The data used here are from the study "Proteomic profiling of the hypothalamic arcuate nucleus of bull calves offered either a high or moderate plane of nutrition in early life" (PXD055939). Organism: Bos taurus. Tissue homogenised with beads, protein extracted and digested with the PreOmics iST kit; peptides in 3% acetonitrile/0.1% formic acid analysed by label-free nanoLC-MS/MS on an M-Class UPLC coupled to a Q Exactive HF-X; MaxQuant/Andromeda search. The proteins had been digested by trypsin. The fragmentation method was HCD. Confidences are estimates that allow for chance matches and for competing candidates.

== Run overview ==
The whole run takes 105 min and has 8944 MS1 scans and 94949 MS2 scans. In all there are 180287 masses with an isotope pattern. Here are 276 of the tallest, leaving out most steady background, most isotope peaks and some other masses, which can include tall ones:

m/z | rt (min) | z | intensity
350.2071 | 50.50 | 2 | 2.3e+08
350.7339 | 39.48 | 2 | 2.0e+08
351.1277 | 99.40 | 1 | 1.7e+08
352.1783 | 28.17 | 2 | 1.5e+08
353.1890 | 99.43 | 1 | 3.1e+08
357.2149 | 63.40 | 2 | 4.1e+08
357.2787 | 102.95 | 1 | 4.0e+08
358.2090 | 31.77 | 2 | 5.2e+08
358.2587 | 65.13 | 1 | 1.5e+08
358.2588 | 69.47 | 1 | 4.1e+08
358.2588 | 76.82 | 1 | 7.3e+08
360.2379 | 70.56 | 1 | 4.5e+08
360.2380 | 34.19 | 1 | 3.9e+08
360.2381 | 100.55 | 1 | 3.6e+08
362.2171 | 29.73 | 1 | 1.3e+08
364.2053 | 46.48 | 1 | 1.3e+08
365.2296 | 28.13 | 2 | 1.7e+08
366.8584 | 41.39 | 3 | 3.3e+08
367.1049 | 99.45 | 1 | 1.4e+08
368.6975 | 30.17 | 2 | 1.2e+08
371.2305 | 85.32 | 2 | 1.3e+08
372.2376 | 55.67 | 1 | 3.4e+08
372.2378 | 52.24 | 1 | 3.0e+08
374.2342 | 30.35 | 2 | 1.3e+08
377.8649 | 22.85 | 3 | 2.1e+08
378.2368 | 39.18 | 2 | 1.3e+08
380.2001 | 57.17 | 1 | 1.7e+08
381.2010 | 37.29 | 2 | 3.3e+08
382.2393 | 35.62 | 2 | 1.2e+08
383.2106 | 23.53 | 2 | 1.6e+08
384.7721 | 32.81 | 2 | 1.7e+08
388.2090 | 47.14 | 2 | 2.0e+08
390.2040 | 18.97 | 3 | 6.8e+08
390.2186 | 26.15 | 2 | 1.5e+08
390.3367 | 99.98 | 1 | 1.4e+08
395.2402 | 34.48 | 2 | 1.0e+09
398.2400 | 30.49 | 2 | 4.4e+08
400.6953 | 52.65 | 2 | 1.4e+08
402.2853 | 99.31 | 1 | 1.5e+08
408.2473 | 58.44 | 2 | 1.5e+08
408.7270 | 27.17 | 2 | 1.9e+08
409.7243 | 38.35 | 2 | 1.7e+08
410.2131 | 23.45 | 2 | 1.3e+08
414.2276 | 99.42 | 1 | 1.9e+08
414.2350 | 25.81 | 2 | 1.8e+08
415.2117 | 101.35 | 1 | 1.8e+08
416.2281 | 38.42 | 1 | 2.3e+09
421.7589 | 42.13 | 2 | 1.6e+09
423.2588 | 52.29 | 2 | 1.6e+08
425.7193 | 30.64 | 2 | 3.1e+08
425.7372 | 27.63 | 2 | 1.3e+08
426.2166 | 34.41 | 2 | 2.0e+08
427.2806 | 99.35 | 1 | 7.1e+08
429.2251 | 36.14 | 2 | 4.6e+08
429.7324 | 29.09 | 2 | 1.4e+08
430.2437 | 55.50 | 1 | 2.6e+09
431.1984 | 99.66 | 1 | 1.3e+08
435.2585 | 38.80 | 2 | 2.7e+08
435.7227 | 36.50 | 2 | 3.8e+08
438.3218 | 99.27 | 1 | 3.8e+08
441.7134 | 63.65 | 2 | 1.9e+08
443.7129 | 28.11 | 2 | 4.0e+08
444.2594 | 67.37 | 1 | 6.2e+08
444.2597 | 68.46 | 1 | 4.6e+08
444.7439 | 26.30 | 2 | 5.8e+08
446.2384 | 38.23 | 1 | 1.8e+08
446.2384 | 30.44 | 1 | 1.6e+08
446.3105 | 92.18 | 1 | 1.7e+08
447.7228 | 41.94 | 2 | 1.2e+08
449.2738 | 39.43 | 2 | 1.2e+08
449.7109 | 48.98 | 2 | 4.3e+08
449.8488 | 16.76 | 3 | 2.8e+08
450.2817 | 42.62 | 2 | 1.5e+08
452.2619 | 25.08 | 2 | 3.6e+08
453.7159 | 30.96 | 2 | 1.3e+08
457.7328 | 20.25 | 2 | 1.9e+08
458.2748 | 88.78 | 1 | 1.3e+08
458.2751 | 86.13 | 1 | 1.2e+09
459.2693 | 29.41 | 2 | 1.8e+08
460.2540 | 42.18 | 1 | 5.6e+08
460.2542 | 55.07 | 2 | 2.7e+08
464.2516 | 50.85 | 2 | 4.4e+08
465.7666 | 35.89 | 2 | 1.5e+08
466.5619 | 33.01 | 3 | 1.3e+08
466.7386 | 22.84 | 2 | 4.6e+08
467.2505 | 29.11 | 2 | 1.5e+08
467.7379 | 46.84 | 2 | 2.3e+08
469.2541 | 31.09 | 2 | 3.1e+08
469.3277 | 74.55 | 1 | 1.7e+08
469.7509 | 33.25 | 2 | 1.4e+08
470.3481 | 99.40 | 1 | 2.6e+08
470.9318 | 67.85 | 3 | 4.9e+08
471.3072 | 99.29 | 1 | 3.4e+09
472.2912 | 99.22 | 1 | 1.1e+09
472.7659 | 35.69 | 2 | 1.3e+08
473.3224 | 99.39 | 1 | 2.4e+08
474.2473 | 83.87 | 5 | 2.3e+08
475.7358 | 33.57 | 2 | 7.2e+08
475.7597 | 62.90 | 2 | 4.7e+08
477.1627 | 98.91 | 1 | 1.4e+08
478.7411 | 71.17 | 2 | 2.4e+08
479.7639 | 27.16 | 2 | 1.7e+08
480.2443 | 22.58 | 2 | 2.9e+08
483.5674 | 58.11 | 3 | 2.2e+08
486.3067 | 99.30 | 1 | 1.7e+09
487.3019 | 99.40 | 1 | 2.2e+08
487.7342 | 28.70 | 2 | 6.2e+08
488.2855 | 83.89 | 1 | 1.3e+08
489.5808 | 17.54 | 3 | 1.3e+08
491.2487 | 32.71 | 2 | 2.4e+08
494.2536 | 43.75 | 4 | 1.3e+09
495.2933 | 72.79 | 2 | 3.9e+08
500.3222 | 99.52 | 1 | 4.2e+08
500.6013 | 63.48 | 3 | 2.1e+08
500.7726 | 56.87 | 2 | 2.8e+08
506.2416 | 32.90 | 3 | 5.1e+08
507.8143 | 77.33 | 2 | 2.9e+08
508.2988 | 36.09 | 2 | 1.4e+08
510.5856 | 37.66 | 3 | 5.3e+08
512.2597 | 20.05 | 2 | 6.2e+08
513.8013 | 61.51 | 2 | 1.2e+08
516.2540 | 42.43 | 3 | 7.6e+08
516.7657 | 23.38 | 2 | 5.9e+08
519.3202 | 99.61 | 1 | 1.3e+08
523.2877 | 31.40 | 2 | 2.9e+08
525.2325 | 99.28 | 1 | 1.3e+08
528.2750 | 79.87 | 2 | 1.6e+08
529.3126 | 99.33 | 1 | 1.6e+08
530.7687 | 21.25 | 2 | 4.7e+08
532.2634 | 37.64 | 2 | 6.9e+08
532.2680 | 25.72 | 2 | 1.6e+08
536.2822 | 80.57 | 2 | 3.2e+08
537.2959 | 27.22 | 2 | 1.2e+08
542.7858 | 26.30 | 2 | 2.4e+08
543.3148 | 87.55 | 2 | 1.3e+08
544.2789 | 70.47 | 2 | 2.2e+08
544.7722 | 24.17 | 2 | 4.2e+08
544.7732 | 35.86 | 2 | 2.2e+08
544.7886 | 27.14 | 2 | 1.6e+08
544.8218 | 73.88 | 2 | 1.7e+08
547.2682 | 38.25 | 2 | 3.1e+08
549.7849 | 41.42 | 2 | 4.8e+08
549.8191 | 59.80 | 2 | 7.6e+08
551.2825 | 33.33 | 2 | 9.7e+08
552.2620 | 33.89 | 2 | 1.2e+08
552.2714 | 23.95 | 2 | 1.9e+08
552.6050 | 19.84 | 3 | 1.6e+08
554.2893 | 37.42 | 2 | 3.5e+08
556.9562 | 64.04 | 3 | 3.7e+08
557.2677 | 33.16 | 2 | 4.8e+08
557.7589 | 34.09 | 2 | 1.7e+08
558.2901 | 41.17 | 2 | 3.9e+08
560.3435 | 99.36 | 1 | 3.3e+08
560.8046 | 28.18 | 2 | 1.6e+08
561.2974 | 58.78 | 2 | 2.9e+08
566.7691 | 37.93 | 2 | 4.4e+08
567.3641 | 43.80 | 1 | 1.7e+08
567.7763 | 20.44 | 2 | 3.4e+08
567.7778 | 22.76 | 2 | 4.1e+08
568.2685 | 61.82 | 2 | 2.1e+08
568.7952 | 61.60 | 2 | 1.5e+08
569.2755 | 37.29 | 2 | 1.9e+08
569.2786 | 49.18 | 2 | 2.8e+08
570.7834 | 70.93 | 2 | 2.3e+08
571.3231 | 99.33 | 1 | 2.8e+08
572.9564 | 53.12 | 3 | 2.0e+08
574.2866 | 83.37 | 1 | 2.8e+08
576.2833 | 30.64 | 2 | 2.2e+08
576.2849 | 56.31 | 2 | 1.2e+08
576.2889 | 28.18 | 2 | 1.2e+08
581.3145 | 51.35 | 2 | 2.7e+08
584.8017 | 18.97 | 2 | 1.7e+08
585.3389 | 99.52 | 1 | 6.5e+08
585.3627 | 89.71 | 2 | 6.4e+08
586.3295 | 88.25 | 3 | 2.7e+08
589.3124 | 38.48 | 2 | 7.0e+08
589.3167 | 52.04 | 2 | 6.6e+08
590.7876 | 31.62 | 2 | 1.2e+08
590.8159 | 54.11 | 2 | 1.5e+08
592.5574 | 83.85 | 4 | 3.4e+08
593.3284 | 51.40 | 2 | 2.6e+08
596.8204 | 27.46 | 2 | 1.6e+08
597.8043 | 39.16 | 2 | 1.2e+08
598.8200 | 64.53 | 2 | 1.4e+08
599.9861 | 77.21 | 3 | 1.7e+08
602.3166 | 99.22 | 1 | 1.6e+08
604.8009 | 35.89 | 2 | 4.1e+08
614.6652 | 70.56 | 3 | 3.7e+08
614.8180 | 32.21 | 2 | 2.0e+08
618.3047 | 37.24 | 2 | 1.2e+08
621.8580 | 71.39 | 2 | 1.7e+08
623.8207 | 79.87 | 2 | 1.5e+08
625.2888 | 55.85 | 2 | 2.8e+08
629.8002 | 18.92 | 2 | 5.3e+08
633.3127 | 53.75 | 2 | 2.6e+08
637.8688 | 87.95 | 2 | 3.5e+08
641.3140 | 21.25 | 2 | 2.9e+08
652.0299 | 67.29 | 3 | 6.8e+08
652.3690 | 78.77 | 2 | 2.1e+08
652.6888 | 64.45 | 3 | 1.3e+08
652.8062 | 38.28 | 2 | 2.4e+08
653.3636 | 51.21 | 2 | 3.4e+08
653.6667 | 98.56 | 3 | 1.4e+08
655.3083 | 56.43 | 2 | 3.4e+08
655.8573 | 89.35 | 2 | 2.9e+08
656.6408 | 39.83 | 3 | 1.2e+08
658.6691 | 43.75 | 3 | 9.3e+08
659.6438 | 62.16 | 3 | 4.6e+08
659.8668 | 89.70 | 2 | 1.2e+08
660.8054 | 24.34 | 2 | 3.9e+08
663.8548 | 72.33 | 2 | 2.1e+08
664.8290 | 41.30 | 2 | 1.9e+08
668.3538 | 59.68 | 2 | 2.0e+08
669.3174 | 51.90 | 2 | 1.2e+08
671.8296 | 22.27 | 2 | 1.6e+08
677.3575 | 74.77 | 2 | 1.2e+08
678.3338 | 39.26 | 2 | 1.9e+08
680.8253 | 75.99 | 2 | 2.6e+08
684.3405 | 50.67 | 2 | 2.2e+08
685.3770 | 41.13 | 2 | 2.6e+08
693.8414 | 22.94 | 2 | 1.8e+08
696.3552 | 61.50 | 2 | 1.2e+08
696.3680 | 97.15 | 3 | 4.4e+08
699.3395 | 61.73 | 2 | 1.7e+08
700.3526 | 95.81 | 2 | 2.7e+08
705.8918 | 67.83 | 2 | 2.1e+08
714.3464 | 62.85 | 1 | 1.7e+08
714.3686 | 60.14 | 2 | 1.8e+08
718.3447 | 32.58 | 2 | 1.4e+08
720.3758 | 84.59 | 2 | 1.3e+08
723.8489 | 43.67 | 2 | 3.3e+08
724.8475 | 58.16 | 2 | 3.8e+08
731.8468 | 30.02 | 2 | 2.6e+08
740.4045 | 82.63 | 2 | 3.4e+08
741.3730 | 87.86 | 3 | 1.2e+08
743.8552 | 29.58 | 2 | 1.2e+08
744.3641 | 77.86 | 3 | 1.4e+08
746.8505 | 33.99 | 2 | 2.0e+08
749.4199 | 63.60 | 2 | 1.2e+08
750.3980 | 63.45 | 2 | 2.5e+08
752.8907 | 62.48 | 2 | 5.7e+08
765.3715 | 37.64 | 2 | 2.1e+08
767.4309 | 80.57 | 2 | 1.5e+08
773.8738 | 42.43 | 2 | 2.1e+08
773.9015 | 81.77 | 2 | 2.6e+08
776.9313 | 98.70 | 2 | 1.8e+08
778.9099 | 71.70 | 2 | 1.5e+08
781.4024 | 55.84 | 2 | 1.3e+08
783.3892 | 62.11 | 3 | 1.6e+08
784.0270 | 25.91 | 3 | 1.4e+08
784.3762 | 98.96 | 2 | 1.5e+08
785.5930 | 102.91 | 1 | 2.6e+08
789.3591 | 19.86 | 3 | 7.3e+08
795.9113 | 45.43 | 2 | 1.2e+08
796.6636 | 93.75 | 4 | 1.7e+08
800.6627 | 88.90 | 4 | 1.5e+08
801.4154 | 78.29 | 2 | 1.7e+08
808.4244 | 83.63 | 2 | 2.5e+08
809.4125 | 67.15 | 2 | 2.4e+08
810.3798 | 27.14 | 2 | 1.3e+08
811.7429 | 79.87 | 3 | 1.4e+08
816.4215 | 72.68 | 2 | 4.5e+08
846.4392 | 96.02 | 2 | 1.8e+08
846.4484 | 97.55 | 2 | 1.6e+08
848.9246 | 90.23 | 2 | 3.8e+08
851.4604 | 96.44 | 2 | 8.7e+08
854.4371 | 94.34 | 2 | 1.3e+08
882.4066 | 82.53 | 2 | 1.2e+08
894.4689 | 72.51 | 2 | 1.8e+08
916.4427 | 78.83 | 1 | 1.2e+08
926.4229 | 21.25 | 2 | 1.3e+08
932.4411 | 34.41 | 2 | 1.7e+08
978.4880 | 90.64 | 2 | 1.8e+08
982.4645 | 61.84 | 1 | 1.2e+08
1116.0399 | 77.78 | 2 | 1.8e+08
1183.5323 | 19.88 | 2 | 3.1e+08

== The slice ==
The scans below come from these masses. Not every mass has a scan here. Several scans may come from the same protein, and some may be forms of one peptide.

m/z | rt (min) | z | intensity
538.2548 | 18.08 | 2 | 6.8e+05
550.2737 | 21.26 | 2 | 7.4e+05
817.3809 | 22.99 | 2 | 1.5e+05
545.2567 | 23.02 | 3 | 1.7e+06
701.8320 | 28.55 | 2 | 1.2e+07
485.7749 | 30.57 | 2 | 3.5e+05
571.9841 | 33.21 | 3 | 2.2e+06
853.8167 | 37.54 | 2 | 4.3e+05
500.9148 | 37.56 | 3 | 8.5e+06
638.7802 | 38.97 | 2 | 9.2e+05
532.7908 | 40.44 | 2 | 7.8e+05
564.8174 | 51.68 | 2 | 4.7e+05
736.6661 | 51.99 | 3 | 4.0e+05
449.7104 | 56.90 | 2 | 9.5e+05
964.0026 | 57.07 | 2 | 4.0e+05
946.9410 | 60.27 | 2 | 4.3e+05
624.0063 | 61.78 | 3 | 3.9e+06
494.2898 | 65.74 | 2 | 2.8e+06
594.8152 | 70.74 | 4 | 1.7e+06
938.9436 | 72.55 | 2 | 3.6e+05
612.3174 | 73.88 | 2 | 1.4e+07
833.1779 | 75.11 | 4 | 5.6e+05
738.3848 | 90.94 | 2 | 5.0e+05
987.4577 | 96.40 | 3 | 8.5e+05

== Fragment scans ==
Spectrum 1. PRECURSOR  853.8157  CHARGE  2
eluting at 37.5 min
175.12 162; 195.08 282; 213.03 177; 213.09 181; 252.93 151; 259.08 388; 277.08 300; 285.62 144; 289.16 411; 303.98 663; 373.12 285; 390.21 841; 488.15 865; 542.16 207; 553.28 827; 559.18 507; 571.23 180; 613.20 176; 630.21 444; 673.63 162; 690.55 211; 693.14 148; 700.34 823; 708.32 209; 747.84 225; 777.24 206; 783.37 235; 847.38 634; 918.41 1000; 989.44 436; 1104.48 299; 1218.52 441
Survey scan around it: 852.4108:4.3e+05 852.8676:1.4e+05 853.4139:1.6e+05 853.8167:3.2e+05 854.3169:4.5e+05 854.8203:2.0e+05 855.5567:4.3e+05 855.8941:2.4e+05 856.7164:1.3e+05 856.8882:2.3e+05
What it could be: unassigned

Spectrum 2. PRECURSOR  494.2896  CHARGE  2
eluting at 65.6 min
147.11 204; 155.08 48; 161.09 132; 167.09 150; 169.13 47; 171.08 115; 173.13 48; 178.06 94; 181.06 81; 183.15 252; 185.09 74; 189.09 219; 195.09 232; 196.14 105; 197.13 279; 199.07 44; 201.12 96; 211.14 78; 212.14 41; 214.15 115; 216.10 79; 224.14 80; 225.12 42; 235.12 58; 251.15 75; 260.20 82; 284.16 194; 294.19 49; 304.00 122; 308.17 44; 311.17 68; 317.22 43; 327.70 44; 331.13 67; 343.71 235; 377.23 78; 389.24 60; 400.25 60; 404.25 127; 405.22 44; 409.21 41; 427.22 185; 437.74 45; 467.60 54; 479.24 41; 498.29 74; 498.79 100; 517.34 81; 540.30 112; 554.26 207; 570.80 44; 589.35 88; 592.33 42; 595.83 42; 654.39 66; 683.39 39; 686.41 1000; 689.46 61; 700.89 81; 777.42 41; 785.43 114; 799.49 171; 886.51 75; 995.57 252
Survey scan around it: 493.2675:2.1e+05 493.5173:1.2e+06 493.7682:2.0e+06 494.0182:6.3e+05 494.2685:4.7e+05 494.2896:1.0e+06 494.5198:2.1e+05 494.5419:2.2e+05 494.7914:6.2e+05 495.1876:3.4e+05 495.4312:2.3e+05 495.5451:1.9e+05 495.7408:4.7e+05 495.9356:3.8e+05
What it could be:
1. TSLPSLELK, 99%
Protein: ATP synthase subunit s, mitochondrial (DMAC2L, P22027)
Ion assignments: {"147.11": "y1", "161.09": "a2", "171.08": "b2-18", "189.09": "b2", "260.20": "y2", "284.16": "b3-18", "343.71": "y6(2+)", "389.24": "y3", "400.25": "y7(2+)", "427.22": "internal-PSLE", "540.30": "internal-PSLEL", "589.35": "y5", "686.41": "y6", "799.49": "y7", "886.51": "y8"}
Likely also present: QLSQDPIGHPIMHLSGIK/4 at m/z 493.52, with y3 317.22, y4 404.25, y5 517.34, y6 654.39, y7 785.43, y9 995.57

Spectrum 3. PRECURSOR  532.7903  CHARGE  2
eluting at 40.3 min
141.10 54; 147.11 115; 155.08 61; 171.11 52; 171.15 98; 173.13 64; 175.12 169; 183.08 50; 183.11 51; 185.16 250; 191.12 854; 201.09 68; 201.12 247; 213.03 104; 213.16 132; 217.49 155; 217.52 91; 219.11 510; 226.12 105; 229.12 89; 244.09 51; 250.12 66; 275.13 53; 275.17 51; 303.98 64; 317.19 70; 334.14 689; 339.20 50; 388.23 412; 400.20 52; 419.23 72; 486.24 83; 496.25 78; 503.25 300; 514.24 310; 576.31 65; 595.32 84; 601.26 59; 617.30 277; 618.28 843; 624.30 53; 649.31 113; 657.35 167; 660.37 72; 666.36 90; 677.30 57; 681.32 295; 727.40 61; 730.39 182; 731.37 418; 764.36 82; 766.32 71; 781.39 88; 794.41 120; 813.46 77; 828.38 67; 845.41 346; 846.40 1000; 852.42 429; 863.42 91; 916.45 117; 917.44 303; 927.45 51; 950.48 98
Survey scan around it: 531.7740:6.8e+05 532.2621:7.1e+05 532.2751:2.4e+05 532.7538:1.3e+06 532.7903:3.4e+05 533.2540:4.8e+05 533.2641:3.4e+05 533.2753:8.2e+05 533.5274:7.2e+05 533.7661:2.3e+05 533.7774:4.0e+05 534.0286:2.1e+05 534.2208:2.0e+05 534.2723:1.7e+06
What it could be:
1. LVADAVAYSR, 90%
Protein: Sodium-dependent phosphate transporter 2 (SLC20A2, A1A4I1)
Ion assignments: {"175.12": "y1", "185.16": "a2", "213.16": "b2", "496.25": "y4", "595.32": "y5", "666.36": "y6", "764.36": "y7-17", "781.39": "y7", "852.42": "y8"}
Likely also present: FADLNDAAAR/2 at m/z 532.26, with b2 219.11, y3 317.19, b3 334.14, y4 388.23, y5 503.25, y6 617.30, y7 730.39, y8 845.41, y9 916.45

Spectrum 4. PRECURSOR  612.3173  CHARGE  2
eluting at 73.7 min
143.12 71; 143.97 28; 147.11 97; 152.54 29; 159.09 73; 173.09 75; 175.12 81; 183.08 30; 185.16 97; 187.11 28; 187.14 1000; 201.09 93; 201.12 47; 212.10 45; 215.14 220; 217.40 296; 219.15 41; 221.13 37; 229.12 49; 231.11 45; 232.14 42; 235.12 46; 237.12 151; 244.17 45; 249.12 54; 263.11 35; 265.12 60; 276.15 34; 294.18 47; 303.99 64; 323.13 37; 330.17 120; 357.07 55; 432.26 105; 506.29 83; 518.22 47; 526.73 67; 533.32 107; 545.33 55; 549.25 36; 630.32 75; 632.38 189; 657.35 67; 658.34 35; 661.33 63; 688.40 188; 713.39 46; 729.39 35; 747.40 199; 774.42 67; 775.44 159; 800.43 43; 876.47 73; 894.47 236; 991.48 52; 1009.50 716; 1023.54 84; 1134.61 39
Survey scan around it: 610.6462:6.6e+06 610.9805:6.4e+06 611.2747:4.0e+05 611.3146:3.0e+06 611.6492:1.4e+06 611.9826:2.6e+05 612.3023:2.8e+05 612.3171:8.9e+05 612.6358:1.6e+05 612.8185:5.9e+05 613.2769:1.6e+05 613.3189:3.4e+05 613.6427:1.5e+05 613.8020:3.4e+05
What it could be:
1. TIDFDSLTVGR, 99%
Protein: Dihydropyrimidinase-related protein 2 (DPYSL2, A0A3Q1MFI5)
Ion assignments: {"175.12": "y1", "187.14": "a2", "201.12": "internal-SL", "215.14": "b2", "229.12": "internal-ID", "232.14": "y2", "263.11": "internal-DF", "330.17": "b3", "432.26": "y4", "545.33": "y5", "632.38": "y6", "729.39": "y7-18", "747.40": "y7", "876.47": "y8-18", "894.47": "y8", "991.48": "y9-18", "1009.50": "y9"}

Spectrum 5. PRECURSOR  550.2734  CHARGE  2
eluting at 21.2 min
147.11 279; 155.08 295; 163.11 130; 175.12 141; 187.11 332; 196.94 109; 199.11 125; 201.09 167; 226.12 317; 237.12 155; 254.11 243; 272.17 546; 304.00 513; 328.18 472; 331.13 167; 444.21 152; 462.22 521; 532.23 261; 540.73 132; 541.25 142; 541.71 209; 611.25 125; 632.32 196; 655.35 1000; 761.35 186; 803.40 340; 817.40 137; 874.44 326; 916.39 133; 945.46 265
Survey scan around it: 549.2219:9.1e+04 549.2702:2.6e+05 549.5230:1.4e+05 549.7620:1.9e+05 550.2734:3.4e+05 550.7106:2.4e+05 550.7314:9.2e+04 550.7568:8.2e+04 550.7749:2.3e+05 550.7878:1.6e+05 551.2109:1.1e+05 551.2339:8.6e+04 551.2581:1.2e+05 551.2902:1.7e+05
What it could be: unidentified

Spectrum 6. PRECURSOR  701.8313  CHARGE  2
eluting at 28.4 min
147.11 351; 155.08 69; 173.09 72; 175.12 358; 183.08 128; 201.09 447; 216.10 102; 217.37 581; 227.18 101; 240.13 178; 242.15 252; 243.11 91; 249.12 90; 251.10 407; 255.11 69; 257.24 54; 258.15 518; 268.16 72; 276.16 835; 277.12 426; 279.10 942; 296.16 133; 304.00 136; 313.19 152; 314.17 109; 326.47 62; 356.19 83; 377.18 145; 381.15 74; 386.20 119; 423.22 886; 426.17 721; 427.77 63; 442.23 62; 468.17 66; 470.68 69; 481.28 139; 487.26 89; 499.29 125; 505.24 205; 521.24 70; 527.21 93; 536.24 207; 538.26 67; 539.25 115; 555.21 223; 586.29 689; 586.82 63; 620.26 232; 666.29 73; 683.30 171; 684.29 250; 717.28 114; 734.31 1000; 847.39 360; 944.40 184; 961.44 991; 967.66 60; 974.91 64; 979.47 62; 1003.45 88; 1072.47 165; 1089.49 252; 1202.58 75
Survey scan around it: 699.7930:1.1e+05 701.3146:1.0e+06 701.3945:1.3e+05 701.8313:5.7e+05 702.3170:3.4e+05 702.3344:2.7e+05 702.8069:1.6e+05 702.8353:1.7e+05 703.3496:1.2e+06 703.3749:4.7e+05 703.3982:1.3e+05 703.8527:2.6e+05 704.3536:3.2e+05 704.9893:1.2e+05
What it could be:
1. EALQNINDQSDR, 99%
Protein: Dihydropyrimidinase-related protein 2 (DPYSL2, A0A3Q1MFI5)
Ion assignments: {"173.09": "a2", "175.12": "y1", "183.08": "b2-18", "201.09": "b2", "296.16": "b3-18", "313.19": "internal-ALQ", "314.17": "b3", "356.19": "internal-LQN", "377.18": "y3", "442.23": "b4", "505.24": "y4", "536.24": "y9-18(2+)", "538.26": "b5-18", "539.25": "b5-17", "620.26": "y5", "717.28": "y6-17", "734.31": "y6", "847.39": "y7", "944.40": "y8-17", "961.44": "y8", "1072.47": "y9-17", "1089.49": "y9", "1202.58": "y10"}

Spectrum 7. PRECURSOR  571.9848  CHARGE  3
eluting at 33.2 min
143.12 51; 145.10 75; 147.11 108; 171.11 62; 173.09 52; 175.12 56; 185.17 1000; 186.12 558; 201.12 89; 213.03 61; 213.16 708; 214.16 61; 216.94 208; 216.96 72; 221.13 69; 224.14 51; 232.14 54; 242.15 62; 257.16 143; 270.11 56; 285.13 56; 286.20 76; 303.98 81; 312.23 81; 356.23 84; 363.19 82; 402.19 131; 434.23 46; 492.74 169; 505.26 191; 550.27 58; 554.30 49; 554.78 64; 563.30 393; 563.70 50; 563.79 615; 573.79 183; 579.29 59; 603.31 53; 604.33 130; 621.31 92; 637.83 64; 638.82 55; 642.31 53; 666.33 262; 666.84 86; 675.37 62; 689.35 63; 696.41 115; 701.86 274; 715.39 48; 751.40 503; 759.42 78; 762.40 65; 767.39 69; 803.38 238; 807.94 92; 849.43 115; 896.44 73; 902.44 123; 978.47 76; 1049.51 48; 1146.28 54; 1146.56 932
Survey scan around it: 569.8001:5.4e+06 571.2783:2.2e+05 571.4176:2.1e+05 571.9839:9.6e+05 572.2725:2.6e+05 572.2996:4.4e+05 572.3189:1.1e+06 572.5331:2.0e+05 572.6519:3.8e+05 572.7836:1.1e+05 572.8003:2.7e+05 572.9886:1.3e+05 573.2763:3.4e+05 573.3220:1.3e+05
What it could be:
1. VLVAGKPAESSAVAASEK, 99%
Protein: NADH dehydrogenase [ubiquinone] 1 alpha subcomplex subunit 7 (NDUFA7, Q05752)
Ion assignments: {"143.12": "internal-VA-28", "147.11": "y1", "171.11": "internal-VA", "173.09": "y3-18(2+)", "185.17": "a2", "186.12": "internal-GK", "213.16": "b2", "242.15": "internal-AVA", "257.16": "internal-AGK", "312.23": "b3", "356.23": "internal-VAGK", "363.19": "y3", "434.23": "y4", "505.26": "y5", "573.79": "y12(2+)", "604.33": "y6", "637.83": "y13(2+)", "675.37": "y7", "701.86": "y15(2+)", "751.40": "y16(2+)", "762.40": "y8", "807.94": "y17(2+)", "849.43": "y9", "978.47": "y10", "1049.51": "y11", "1146.56": "y12"}

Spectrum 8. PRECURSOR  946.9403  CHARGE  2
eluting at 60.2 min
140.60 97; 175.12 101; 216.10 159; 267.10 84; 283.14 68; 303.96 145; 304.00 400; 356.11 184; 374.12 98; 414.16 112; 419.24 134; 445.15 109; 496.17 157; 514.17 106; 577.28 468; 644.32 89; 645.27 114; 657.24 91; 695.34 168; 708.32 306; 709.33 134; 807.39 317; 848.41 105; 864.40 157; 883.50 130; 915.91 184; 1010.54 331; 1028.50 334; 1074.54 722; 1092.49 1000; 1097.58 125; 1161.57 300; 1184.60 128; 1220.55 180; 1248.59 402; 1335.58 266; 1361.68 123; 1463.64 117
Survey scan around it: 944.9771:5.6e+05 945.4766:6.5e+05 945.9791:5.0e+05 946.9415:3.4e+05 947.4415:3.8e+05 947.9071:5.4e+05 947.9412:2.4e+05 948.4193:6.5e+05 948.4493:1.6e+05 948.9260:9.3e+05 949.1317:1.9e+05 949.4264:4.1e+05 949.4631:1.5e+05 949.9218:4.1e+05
What it could be:
1. EEDASLSSPAVVMPTM[+15.9949]GR, 98%
Protein: Methylmalonate-semialdehyde/malonate-semialdehyde dehydrogenase [acylating], mitochondrial (ALDH6A1, Q07536)
Ion assignments: {"175.12": "y1", "356.11": "b3-18", "374.12": "b3", "445.15": "b4", "577.28": "y5", "644.32": "y6-64", "645.27": "b6", "708.32": "y6", "807.39": "y7", "1010.54": "y10-64", "1074.54": "y10", "1097.58": "y11-64", "1161.57": "y11", "1184.60": "y12-64", "1361.68": "y13"}
Likely also present: NTSEQDQPM[+15.9949]GGWEMIR/2 at m/z 947.91, with b2 216.10, y3 419.24, y7 848.41, y9 1092.49, y10 1220.55, y11 1335.58, y12 1463.64

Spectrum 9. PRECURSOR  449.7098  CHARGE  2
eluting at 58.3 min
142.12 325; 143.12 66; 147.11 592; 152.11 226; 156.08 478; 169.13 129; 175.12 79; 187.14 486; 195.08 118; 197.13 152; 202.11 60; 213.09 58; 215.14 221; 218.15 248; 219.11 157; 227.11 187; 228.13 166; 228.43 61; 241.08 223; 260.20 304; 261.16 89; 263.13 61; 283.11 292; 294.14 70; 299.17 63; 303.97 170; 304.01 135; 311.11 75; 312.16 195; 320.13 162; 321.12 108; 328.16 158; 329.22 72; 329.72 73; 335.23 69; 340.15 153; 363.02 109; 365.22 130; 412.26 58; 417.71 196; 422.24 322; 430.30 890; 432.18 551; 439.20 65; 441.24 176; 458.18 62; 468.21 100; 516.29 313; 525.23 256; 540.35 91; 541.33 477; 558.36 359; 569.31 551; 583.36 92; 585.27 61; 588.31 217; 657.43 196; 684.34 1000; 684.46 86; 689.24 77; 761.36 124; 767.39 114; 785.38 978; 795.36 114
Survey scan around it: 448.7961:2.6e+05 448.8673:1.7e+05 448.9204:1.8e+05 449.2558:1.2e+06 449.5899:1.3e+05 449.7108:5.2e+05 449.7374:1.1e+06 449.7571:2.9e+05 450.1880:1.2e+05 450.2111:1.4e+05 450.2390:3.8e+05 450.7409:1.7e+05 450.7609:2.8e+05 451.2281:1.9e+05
What it could be: not identified

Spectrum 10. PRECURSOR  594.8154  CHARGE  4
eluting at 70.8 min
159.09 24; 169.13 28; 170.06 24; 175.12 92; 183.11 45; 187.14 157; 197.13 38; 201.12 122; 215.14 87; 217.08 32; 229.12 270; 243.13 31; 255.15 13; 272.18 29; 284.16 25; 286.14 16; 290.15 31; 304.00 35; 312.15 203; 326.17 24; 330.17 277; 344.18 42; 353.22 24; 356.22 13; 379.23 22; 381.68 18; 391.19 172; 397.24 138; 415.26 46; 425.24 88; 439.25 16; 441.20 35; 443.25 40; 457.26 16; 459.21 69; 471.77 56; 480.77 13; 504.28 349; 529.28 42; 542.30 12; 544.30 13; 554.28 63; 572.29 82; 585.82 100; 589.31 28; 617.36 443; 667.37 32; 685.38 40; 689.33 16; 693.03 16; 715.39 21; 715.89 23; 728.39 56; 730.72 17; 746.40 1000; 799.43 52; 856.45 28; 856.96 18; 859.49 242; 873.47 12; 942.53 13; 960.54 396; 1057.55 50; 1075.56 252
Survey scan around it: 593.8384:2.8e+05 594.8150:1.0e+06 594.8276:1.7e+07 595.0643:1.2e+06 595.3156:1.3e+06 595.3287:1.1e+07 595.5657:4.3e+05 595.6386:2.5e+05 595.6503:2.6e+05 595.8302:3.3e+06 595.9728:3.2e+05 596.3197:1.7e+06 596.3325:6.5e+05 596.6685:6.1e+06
What it could be:
1. WIDIHNPATNEVIGRVPESTK, 70%
Protein: Methylmalonate-semialdehyde/malonate-semialdehyde dehydrogenase [acylating], mitochondrial (ALDH6A1, Q07536), if the peptide is right
Ion assignments: {"159.09": "immonium W", "272.18": "a2", "381.68": "b6-17(2+)", "693.03": "y19(3+)", "715.39": "y13(2+)", "715.89": "y13(2+) isotope", "730.72": "y20(3+)", "799.43": "y15(2+)", "856.45": "y16(2+)", "873.47": "y8"}
Likely also present: IDTIEIITDR/2 at m/z 594.83, with y1 175.12, b2 229.12, y2 290.15, b3 330.17, y3 391.19, b4 443.25, y4 504.28, b5 572.29, y5 617.36, b6 685.38, y6 746.40, y7 859.49, y8 960.54, y9 1075.56

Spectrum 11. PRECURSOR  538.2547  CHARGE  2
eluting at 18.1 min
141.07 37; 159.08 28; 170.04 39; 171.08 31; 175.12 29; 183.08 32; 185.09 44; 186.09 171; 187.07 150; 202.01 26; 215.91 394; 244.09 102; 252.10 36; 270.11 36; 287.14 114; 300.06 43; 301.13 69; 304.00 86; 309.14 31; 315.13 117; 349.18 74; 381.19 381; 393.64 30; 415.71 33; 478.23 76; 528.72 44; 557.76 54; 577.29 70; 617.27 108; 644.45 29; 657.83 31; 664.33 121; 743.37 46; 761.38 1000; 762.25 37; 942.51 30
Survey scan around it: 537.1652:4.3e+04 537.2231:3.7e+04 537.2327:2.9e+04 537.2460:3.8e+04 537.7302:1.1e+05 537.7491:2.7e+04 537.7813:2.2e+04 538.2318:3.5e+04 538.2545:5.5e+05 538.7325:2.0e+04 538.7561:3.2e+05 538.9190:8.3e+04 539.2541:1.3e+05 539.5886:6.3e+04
What it could be:
1. AGGEPSVESSR, 99%
Protein: Dihydropyrimidinase-related protein 2 (DPYSL2, A0A3Q1MFI5)
Ion assignments: {"159.08": "internal-GE-28", "175.12": "y1", "185.09": "internal-PS", "186.09": "b3", "187.07": "internal-GE", "244.09": "internal-GGE", "287.14": "a4", "315.13": "b4", "349.18": "y3", "381.19": "y7(2+)", "478.23": "y4", "577.29": "y5", "664.33": "y6", "743.37": "y7-18", "761.38": "y7"}

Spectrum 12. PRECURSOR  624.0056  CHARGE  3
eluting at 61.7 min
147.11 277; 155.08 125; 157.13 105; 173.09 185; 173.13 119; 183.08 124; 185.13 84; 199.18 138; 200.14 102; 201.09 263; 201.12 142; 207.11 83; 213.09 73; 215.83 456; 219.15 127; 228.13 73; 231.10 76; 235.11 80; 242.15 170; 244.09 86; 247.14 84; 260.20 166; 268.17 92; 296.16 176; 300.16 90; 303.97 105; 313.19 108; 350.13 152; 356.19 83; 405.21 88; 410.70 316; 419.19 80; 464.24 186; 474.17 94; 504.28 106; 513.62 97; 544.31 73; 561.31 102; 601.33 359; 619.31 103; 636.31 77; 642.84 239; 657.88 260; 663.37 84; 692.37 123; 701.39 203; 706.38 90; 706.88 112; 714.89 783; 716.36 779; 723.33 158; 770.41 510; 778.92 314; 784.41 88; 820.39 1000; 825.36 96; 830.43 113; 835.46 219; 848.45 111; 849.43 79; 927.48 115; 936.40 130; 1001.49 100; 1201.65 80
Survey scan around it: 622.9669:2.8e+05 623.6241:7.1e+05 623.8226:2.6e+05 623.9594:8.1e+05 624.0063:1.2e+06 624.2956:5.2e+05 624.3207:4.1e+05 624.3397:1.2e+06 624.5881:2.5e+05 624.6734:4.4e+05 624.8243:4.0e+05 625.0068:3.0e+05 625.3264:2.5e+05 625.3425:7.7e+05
What it could be:
1. EALQNINDQSDRLLIK, 99%
Protein: Dihydropyrimidinase-related protein 2 (DPYSL2, A0A3Q1MFI5)
Ion assignments: {"147.11": "y1", "173.09": "a2", "183.08": "b2-18", "201.09": "b2", "260.20": "y2", "296.16": "b3-18", "313.19": "internal-ALQ", "356.19": "internal-LQN", "544.31": "y9(2+)", "601.33": "y10(2+)", "657.88": "y11(2+)", "706.38": "y12-17(2+)", "706.88": "y12-17(2+) isotope", "714.89": "y12(2+)", "770.41": "y13-17(2+)", "778.92": "y13(2+)", "835.46": "y14(2+)", "1201.65": "y10"}

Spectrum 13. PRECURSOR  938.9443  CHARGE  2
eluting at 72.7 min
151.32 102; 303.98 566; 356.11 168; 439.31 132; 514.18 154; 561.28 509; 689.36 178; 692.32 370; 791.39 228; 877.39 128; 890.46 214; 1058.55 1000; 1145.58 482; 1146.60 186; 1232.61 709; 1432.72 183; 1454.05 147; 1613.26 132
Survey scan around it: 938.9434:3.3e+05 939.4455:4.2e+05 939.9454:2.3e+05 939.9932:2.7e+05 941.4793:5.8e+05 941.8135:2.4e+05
Against scan 8, the neutral mass is about 15.99 Da lighter. Moved by the same mass: scan 8's y5 to 561.28, y6 to 692.32, y7 to 791.39, y10 to 1058.55, y11 to 1145.58.
What it could be:
1. EEDASLSSPAVVMPTMGR, 90%
Protein: Methylmalonate-semialdehyde/malonate-semialdehyde dehydrogenase [acylating], mitochondrial (ALDH6A1, Q07536)
Ion assignments: {"356.11": "b3-18", "514.18": "b5-18", "561.28": "y5", "692.32": "y6", "791.39": "y7", "890.46": "y8", "1058.55": "y10", "1145.58": "y11", "1232.61": "y12", "1432.72": "y14"}

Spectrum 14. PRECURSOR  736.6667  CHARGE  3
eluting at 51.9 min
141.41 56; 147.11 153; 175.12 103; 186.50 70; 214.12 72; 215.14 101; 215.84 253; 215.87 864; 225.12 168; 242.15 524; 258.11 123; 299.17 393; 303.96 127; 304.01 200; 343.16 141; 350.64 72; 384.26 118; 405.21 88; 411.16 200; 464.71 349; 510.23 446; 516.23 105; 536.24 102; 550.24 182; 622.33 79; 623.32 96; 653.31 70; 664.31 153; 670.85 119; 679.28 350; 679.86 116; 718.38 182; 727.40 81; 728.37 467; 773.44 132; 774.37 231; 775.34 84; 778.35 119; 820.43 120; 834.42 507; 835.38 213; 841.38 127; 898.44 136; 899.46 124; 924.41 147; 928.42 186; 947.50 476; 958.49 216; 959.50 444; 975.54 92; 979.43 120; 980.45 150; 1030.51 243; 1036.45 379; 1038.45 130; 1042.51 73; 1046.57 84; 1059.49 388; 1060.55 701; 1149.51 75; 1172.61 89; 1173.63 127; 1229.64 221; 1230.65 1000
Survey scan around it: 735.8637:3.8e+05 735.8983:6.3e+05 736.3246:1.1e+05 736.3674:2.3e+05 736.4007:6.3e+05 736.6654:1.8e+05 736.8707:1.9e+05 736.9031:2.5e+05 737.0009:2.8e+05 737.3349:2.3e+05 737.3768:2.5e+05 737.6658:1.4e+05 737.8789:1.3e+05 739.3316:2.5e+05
What it could be:
1. TAIHTAAM[+15.9949]DMLGGSGVESQC[+57.0215]R, 90%
Protein: Hydroxysteroid dehydrogenase-like protein 2 (HSDL2, A4FUZ6)
Ion assignments: {"175.12": "y1", "464.71": "b9(2+)", "550.24": "y4", "679.28": "y5", "778.35": "y6", "835.38": "y7", "928.42": "b9", "979.43": "y9", "1036.45": "y10"}

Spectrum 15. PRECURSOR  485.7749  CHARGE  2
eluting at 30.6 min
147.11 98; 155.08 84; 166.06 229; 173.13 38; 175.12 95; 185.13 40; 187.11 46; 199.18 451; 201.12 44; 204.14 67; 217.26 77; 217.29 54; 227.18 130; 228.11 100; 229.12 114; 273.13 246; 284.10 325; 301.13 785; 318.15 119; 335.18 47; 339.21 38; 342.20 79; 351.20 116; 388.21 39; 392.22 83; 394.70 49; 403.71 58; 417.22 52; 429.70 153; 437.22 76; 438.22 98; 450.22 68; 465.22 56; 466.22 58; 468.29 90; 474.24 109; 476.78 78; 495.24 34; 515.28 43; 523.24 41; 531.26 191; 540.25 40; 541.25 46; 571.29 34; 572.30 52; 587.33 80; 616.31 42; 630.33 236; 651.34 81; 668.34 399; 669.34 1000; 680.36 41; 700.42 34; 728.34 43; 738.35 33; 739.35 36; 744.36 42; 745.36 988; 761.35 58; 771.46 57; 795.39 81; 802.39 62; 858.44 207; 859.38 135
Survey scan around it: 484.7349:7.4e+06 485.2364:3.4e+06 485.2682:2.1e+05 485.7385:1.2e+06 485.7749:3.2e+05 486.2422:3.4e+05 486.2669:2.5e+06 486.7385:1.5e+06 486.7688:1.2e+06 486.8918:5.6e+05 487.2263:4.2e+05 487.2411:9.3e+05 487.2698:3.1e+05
What it could be:
1. QAALLGGGQR, 90%
Protein: Propionyl-CoA carboxylase beta chain, mitochondrial (PCCB, Q2TBR0)
Ion assignments: {"175.12": "y1", "342.20": "y7-17(2+)", "417.22": "y4", "474.24": "y5", "476.78": "parent-18(2+)", "587.33": "y6", "651.34": "b8-17", "700.42": "y7", "771.46": "y8"}

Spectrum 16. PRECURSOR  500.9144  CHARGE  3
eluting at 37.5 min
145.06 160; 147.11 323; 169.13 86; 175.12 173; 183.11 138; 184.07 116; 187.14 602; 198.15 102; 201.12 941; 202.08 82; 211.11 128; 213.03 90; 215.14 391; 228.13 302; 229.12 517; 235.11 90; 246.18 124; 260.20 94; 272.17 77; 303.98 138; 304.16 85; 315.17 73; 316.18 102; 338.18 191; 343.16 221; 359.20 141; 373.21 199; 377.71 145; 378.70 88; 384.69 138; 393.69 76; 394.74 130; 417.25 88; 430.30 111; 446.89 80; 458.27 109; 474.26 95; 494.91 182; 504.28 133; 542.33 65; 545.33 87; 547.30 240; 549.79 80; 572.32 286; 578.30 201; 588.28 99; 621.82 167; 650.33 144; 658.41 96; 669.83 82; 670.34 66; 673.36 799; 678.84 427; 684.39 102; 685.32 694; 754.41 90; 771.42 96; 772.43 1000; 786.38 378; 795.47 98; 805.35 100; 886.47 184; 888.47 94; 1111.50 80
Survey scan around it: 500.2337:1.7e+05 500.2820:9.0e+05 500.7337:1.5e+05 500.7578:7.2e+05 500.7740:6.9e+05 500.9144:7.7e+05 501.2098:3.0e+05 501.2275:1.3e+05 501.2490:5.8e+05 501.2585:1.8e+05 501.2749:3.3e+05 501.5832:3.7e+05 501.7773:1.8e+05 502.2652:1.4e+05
What it could be:
1. GSGGSGSSEHLDALVK, 99%
Protein: Glutaredoxin-related protein 5, mitochondrial (GLRX5, A6QLZ6)
Ion assignments: {"145.06": "b2", "147.11": "y1", "184.07": "b3-18", "202.08": "b3", "246.18": "y2", "430.30": "y4", "494.91": "parent-18(3+)", "545.33": "y5", "549.79": "y10(2+)", "578.30": "y11(2+)", "621.82": "y12(2+)", "650.33": "y13(2+)", "658.41": "y6", "669.83": "y14-18(2+)", "678.84": "y14(2+)", "795.47": "y7"}

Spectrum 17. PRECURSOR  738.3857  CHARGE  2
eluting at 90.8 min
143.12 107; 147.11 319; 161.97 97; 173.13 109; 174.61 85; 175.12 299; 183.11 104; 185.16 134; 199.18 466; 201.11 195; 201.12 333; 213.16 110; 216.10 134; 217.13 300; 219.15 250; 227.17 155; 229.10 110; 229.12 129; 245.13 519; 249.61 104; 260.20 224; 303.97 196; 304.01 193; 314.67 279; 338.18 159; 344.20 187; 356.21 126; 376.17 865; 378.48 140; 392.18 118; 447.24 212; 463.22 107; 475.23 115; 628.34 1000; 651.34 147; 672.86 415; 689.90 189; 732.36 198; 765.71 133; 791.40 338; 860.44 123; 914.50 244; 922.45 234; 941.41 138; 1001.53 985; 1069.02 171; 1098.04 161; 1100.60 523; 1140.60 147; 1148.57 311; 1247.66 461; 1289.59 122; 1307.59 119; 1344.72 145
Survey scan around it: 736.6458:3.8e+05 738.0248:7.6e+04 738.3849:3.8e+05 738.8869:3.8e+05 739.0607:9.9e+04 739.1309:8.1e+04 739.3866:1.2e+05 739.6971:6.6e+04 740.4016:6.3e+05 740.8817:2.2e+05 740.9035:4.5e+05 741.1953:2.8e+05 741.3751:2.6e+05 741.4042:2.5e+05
What it could be:
1. MPFVSTNYYILK, 99%
Protein: Aminomethyltransferase, mitochondrial (AMT, P25285)
Ion assignments: {"147.11": "y1", "201.11": "a2", "229.10": "b2", "260.20": "y2", "344.20": "internal-PFV", "376.17": "b3", "447.24": "a4", "475.23": "b4", "672.86": "y11(2+)", "914.50": "y7", "1001.53": "y8", "1100.60": "y9", "1247.66": "y10", "1344.72": "y11"}

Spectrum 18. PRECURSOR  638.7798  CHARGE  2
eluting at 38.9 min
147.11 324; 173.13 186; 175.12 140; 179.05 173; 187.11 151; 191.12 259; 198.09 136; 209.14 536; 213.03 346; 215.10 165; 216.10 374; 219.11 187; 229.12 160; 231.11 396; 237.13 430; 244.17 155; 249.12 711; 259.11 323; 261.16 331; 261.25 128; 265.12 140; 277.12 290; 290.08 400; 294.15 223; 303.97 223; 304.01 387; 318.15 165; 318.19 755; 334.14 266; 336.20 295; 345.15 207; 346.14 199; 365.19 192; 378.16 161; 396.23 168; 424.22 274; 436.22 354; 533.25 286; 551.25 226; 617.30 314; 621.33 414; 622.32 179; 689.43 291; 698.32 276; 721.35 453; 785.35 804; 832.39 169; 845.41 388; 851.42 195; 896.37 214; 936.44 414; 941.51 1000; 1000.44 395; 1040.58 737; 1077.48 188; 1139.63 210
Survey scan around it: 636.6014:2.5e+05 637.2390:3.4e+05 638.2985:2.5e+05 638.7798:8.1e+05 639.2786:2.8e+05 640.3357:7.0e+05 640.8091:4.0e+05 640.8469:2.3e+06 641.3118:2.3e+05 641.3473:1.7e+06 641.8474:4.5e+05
What it could be:
1. EFSQSFDAAM[+15.9949]K, 99%
Protein: Ubiquitin carboxyl-terminal hydrolase isozyme L5 (UCHL5, Q9XSJ0)
Ion assignments: {"147.11": "y1", "249.12": "a2", "259.11": "b2-18", "277.12": "b2", "294.15": "y2", "334.14": "internal-FDA", "346.14": "b3-18", "365.19": "y3", "436.22": "y4", "533.25": "y5-18", "551.25": "y5", "698.32": "y6", "721.35": "y7-64", "785.35": "y7", "896.37": "y8-17", "936.44": "y9-64", "1000.44": "y9"}

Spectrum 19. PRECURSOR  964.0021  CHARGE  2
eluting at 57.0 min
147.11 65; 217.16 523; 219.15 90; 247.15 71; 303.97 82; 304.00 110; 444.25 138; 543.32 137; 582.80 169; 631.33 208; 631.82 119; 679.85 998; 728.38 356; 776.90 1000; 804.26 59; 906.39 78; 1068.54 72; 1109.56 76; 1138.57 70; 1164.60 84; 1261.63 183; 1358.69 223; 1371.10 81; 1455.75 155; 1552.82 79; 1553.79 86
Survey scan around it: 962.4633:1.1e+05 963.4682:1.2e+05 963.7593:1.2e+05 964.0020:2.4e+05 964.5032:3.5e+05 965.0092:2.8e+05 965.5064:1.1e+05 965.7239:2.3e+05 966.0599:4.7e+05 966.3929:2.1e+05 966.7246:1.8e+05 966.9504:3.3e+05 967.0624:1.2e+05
What it could be:
1. VFQPPPPPPAPSGDVPAEK, 99%
Protein: Protein phosphatase 1 regulatory subunit 9B (PPP1R9B, A0A3Q1M3I7)
Ion assignments: {"147.11": "y1", "219.15": "a2", "247.15": "b2", "444.25": "y4", "543.32": "y5", "582.80": "y12(2+)", "631.33": "y13(2+)", "679.85": "y14(2+)", "728.38": "y15(2+)", "776.90": "y16(2+)", "1164.60": "y12", "1261.63": "y13", "1358.69": "y14", "1455.75": "y15", "1552.82": "y16"}

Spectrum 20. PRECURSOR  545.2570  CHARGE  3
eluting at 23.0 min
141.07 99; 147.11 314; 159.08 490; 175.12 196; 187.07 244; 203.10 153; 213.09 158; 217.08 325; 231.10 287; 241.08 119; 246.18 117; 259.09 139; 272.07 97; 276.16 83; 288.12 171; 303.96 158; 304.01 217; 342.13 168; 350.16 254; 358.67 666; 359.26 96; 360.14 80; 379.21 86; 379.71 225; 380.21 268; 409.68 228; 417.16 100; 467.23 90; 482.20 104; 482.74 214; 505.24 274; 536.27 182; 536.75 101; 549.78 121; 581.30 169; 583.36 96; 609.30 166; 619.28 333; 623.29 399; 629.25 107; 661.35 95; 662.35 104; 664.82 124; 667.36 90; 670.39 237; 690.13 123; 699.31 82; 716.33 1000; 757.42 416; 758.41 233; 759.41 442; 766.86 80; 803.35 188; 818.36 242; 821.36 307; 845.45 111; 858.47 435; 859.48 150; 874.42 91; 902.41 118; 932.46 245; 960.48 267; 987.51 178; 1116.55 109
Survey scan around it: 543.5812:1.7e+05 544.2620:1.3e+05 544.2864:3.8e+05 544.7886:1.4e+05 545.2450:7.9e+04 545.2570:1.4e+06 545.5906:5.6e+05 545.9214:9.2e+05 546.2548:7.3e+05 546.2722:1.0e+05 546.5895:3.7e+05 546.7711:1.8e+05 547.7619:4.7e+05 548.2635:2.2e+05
What it could be:
1. TGEETEETSSSHLVK, 99%
Protein: Craniofacial development protein 1 (CFDP1, Q8HXY9)
Ion assignments: {"141.07": "b2-18", "147.11": "y1", "159.08": "b2", "246.18": "y2", "288.12": "b3", "342.13": "internal-EET-18", "359.26": "y3", "360.14": "internal-EET", "379.21": "y7(2+)", "417.16": "b4", "549.78": "y10-18(2+)", "583.36": "y5", "609.30": "y11(2+)", "629.25": "b6-18", "664.82": "y12-18(2+)", "670.39": "y6", "757.42": "y7", "766.86": "y14(2+)", "858.47": "y8", "987.51": "y9", "1116.55": "y10"}

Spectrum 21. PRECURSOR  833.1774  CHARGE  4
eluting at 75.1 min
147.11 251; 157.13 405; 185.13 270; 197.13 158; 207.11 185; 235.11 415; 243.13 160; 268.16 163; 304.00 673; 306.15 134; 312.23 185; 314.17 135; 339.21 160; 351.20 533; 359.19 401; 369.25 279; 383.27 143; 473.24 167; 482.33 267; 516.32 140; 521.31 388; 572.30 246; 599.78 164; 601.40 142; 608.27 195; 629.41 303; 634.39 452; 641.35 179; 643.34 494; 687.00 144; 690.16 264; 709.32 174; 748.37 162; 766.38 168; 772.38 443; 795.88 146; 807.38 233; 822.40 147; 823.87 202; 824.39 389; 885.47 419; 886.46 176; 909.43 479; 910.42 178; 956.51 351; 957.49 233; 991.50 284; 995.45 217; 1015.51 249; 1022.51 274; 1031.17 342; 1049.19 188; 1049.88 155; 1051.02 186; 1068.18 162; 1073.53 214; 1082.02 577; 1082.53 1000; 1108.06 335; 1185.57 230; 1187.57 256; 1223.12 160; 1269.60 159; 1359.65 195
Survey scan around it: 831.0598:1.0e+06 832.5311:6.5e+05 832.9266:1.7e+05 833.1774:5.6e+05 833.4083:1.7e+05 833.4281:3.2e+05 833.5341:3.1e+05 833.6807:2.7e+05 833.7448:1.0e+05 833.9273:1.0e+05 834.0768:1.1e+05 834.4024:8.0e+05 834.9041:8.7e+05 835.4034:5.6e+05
What it could be:
1. LATAPGSHGPTPPVTSHPLDGDGPLALEAVNPDK selected as M+1, 90%
Protein: Huntingtin (HTT, E1B8E7)
Ion assignments: {"147.11": "y1", "157.13": "a2", "185.13": "b2", "268.16": "b3-18", "314.17": "internal-ALE", "359.19": "y3", "473.24": "y4", "572.30": "y5", "643.34": "y6", "772.38": "y7", "885.47": "y8", "956.51": "y9", "991.50": "y30(3+)", "1082.02": "b23(2+)", "1082.53": "b23(2+) isotope"}

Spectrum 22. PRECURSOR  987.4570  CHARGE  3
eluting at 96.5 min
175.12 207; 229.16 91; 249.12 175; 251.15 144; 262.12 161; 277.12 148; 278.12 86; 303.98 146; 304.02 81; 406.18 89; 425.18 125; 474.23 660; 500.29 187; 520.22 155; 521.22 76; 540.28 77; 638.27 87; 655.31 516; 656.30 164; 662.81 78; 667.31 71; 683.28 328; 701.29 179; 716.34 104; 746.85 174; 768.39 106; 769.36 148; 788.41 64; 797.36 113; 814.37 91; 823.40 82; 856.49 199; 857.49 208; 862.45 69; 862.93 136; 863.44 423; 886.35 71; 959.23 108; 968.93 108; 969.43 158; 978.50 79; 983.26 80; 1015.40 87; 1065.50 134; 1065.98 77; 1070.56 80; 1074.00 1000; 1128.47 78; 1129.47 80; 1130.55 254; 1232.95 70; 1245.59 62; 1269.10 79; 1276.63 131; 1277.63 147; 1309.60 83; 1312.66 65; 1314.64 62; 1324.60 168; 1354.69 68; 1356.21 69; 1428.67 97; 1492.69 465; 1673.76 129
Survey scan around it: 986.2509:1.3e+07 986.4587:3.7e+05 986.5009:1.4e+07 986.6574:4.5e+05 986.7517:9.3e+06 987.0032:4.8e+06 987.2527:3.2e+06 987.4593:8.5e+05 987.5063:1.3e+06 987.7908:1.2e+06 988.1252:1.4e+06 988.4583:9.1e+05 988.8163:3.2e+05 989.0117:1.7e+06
What it could be:
1. EFFNYLPLSNQDPAPVLEC[+57.0215]HDPSDR, 99%
Protein: Propionyl-CoA carboxylase beta chain, mitochondrial (PCCB, Q2TBR0)
Ion assignments: {"175.12": "y1", "249.12": "a2", "262.12": "internal-FN", "277.12": "b2", "278.12": "internal-NY", "406.18": "b3-18", "425.18": "internal-FNY", "474.23": "y4", "520.22": "b4-18", "540.28": "internal-PLSNQ", "655.31": "internal-PLSNQD", "662.81": "y11(2+)", "683.28": "b5-18", "701.29": "b5", "746.85": "y13(2+)", "797.36": "b6-17", "814.37": "b6", "886.35": "y7", "968.93": "y17(2+)", "969.43": "y17(2+) isotope", "1015.40": "y8", "1065.50": "y19-17(2+)", "1074.00": "y19(2+)", "1128.47": "y9", "1129.47": "y9 isotope", "1130.55": "y20(2+)", "1269.10": "y22(2+)", "1324.60": "y11", "1492.69": "y13"}

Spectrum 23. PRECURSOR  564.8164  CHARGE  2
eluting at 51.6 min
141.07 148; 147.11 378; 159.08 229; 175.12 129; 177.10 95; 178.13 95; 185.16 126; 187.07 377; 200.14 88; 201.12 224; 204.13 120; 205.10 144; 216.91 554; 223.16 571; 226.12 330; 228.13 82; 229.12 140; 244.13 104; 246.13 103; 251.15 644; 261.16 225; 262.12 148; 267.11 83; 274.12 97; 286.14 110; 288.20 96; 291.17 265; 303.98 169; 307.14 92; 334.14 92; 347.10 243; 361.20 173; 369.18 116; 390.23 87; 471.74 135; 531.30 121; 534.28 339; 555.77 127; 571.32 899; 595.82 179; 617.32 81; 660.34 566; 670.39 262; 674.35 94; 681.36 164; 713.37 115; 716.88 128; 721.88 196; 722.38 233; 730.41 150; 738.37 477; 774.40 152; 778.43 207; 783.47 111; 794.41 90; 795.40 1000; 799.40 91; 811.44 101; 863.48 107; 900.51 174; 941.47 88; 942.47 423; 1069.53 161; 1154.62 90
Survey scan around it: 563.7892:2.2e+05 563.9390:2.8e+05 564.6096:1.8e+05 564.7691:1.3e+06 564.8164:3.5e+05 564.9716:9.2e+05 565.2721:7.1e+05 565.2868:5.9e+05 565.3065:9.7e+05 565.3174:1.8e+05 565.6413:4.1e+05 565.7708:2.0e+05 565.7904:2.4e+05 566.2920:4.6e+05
What it could be:
1. VEGILQDVQK, 90%
Protein: Regulatory factor X5 (RFX5, E1BGG6)
Ion assignments: {"147.11": "y1", "201.12": "a2", "229.12": "b2", "286.14": "b3", "617.32": "y5", "713.37": "y6-17", "730.41": "y6", "738.37": "b7-17", "900.51": "y8"}
Likely also present: ADC[+57.0215]LVPGEIR/2 at m/z 565.29, with y1 175.12, b2 187.07, y2 288.20, b3 347.10, y5 571.32, y6 670.39, y7 783.47

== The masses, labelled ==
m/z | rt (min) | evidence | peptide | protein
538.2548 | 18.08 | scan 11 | AGGEPSVESSR | DPYSL2
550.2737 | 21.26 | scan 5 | no label | -
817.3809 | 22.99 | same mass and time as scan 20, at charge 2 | TGEETEETSSSHLVK | CFDP1
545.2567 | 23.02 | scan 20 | TGEETEETSSSHLVK | CFDP1
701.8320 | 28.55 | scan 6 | EALQNINDQSDR | DPYSL2
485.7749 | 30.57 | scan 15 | QAALLGGGQR | PCCB
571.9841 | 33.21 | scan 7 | VLVAGKPAESSAVAASEK | NDUFA7
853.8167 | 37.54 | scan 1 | no label | -
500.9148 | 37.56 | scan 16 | GSGGSGSSEHLDALVK | GLRX5
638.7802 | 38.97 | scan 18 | EFSQSFDAAM[+15.9949]K | UCHL5
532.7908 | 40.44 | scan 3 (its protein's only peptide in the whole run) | LVADAVAYSR | SLC20A2 (rests on one peptide)
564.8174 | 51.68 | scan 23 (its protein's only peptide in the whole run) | VEGILQDVQK | RFX5 (rests on one peptide)
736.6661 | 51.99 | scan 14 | TAIHTAAM[+15.9949]DMLGGSGVESQC[+57.0215]R | HSDL2
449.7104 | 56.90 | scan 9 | no label | -
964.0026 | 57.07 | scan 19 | VFQPPPPPPAPSGDVPAEK | PPP1R9B
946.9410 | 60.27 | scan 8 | EEDASLSSPAVVMPTM[+15.9949]GR | ALDH6A1
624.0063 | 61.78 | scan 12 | EALQNINDQSDRLLIK | DPYSL2
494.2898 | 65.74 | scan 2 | TSLPSLELK | DMAC2L
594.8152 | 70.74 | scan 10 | WIDIHNPATNEVIGRVPESTK (uncertain) | ALDH6A1, if the peptide is right
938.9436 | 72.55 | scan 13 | EEDASLSSPAVVMPTMGR | ALDH6A1
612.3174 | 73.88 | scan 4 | TIDFDSLTVGR | DPYSL2
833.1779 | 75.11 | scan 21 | LATAPGSHGPTPPVTSHPLDGDGPLALEAVNPDK selected as M+1 | HTT
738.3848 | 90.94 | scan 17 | MPFVSTNYYILK | AMT
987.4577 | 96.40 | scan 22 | EFFNYLPLSNQDPAPVLEC[+57.0215]HDPSDR | PCCB

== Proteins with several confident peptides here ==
- Scans 4, 6, 11 and 12: 4 peptides of Dihydropyrimidinase-related protein 2 (DPYSL2, A0A3Q1MFI5). These scans cover residues 49-59, 89-99 and 110-125 of its 677 residues.
- Scans 15 and 22: 2 peptides of Propionyl-CoA carboxylase beta chain, mitochondrial (PCCB, Q2TBR0). These scans cover residues 44-53 and 273-297 of its 539 residues.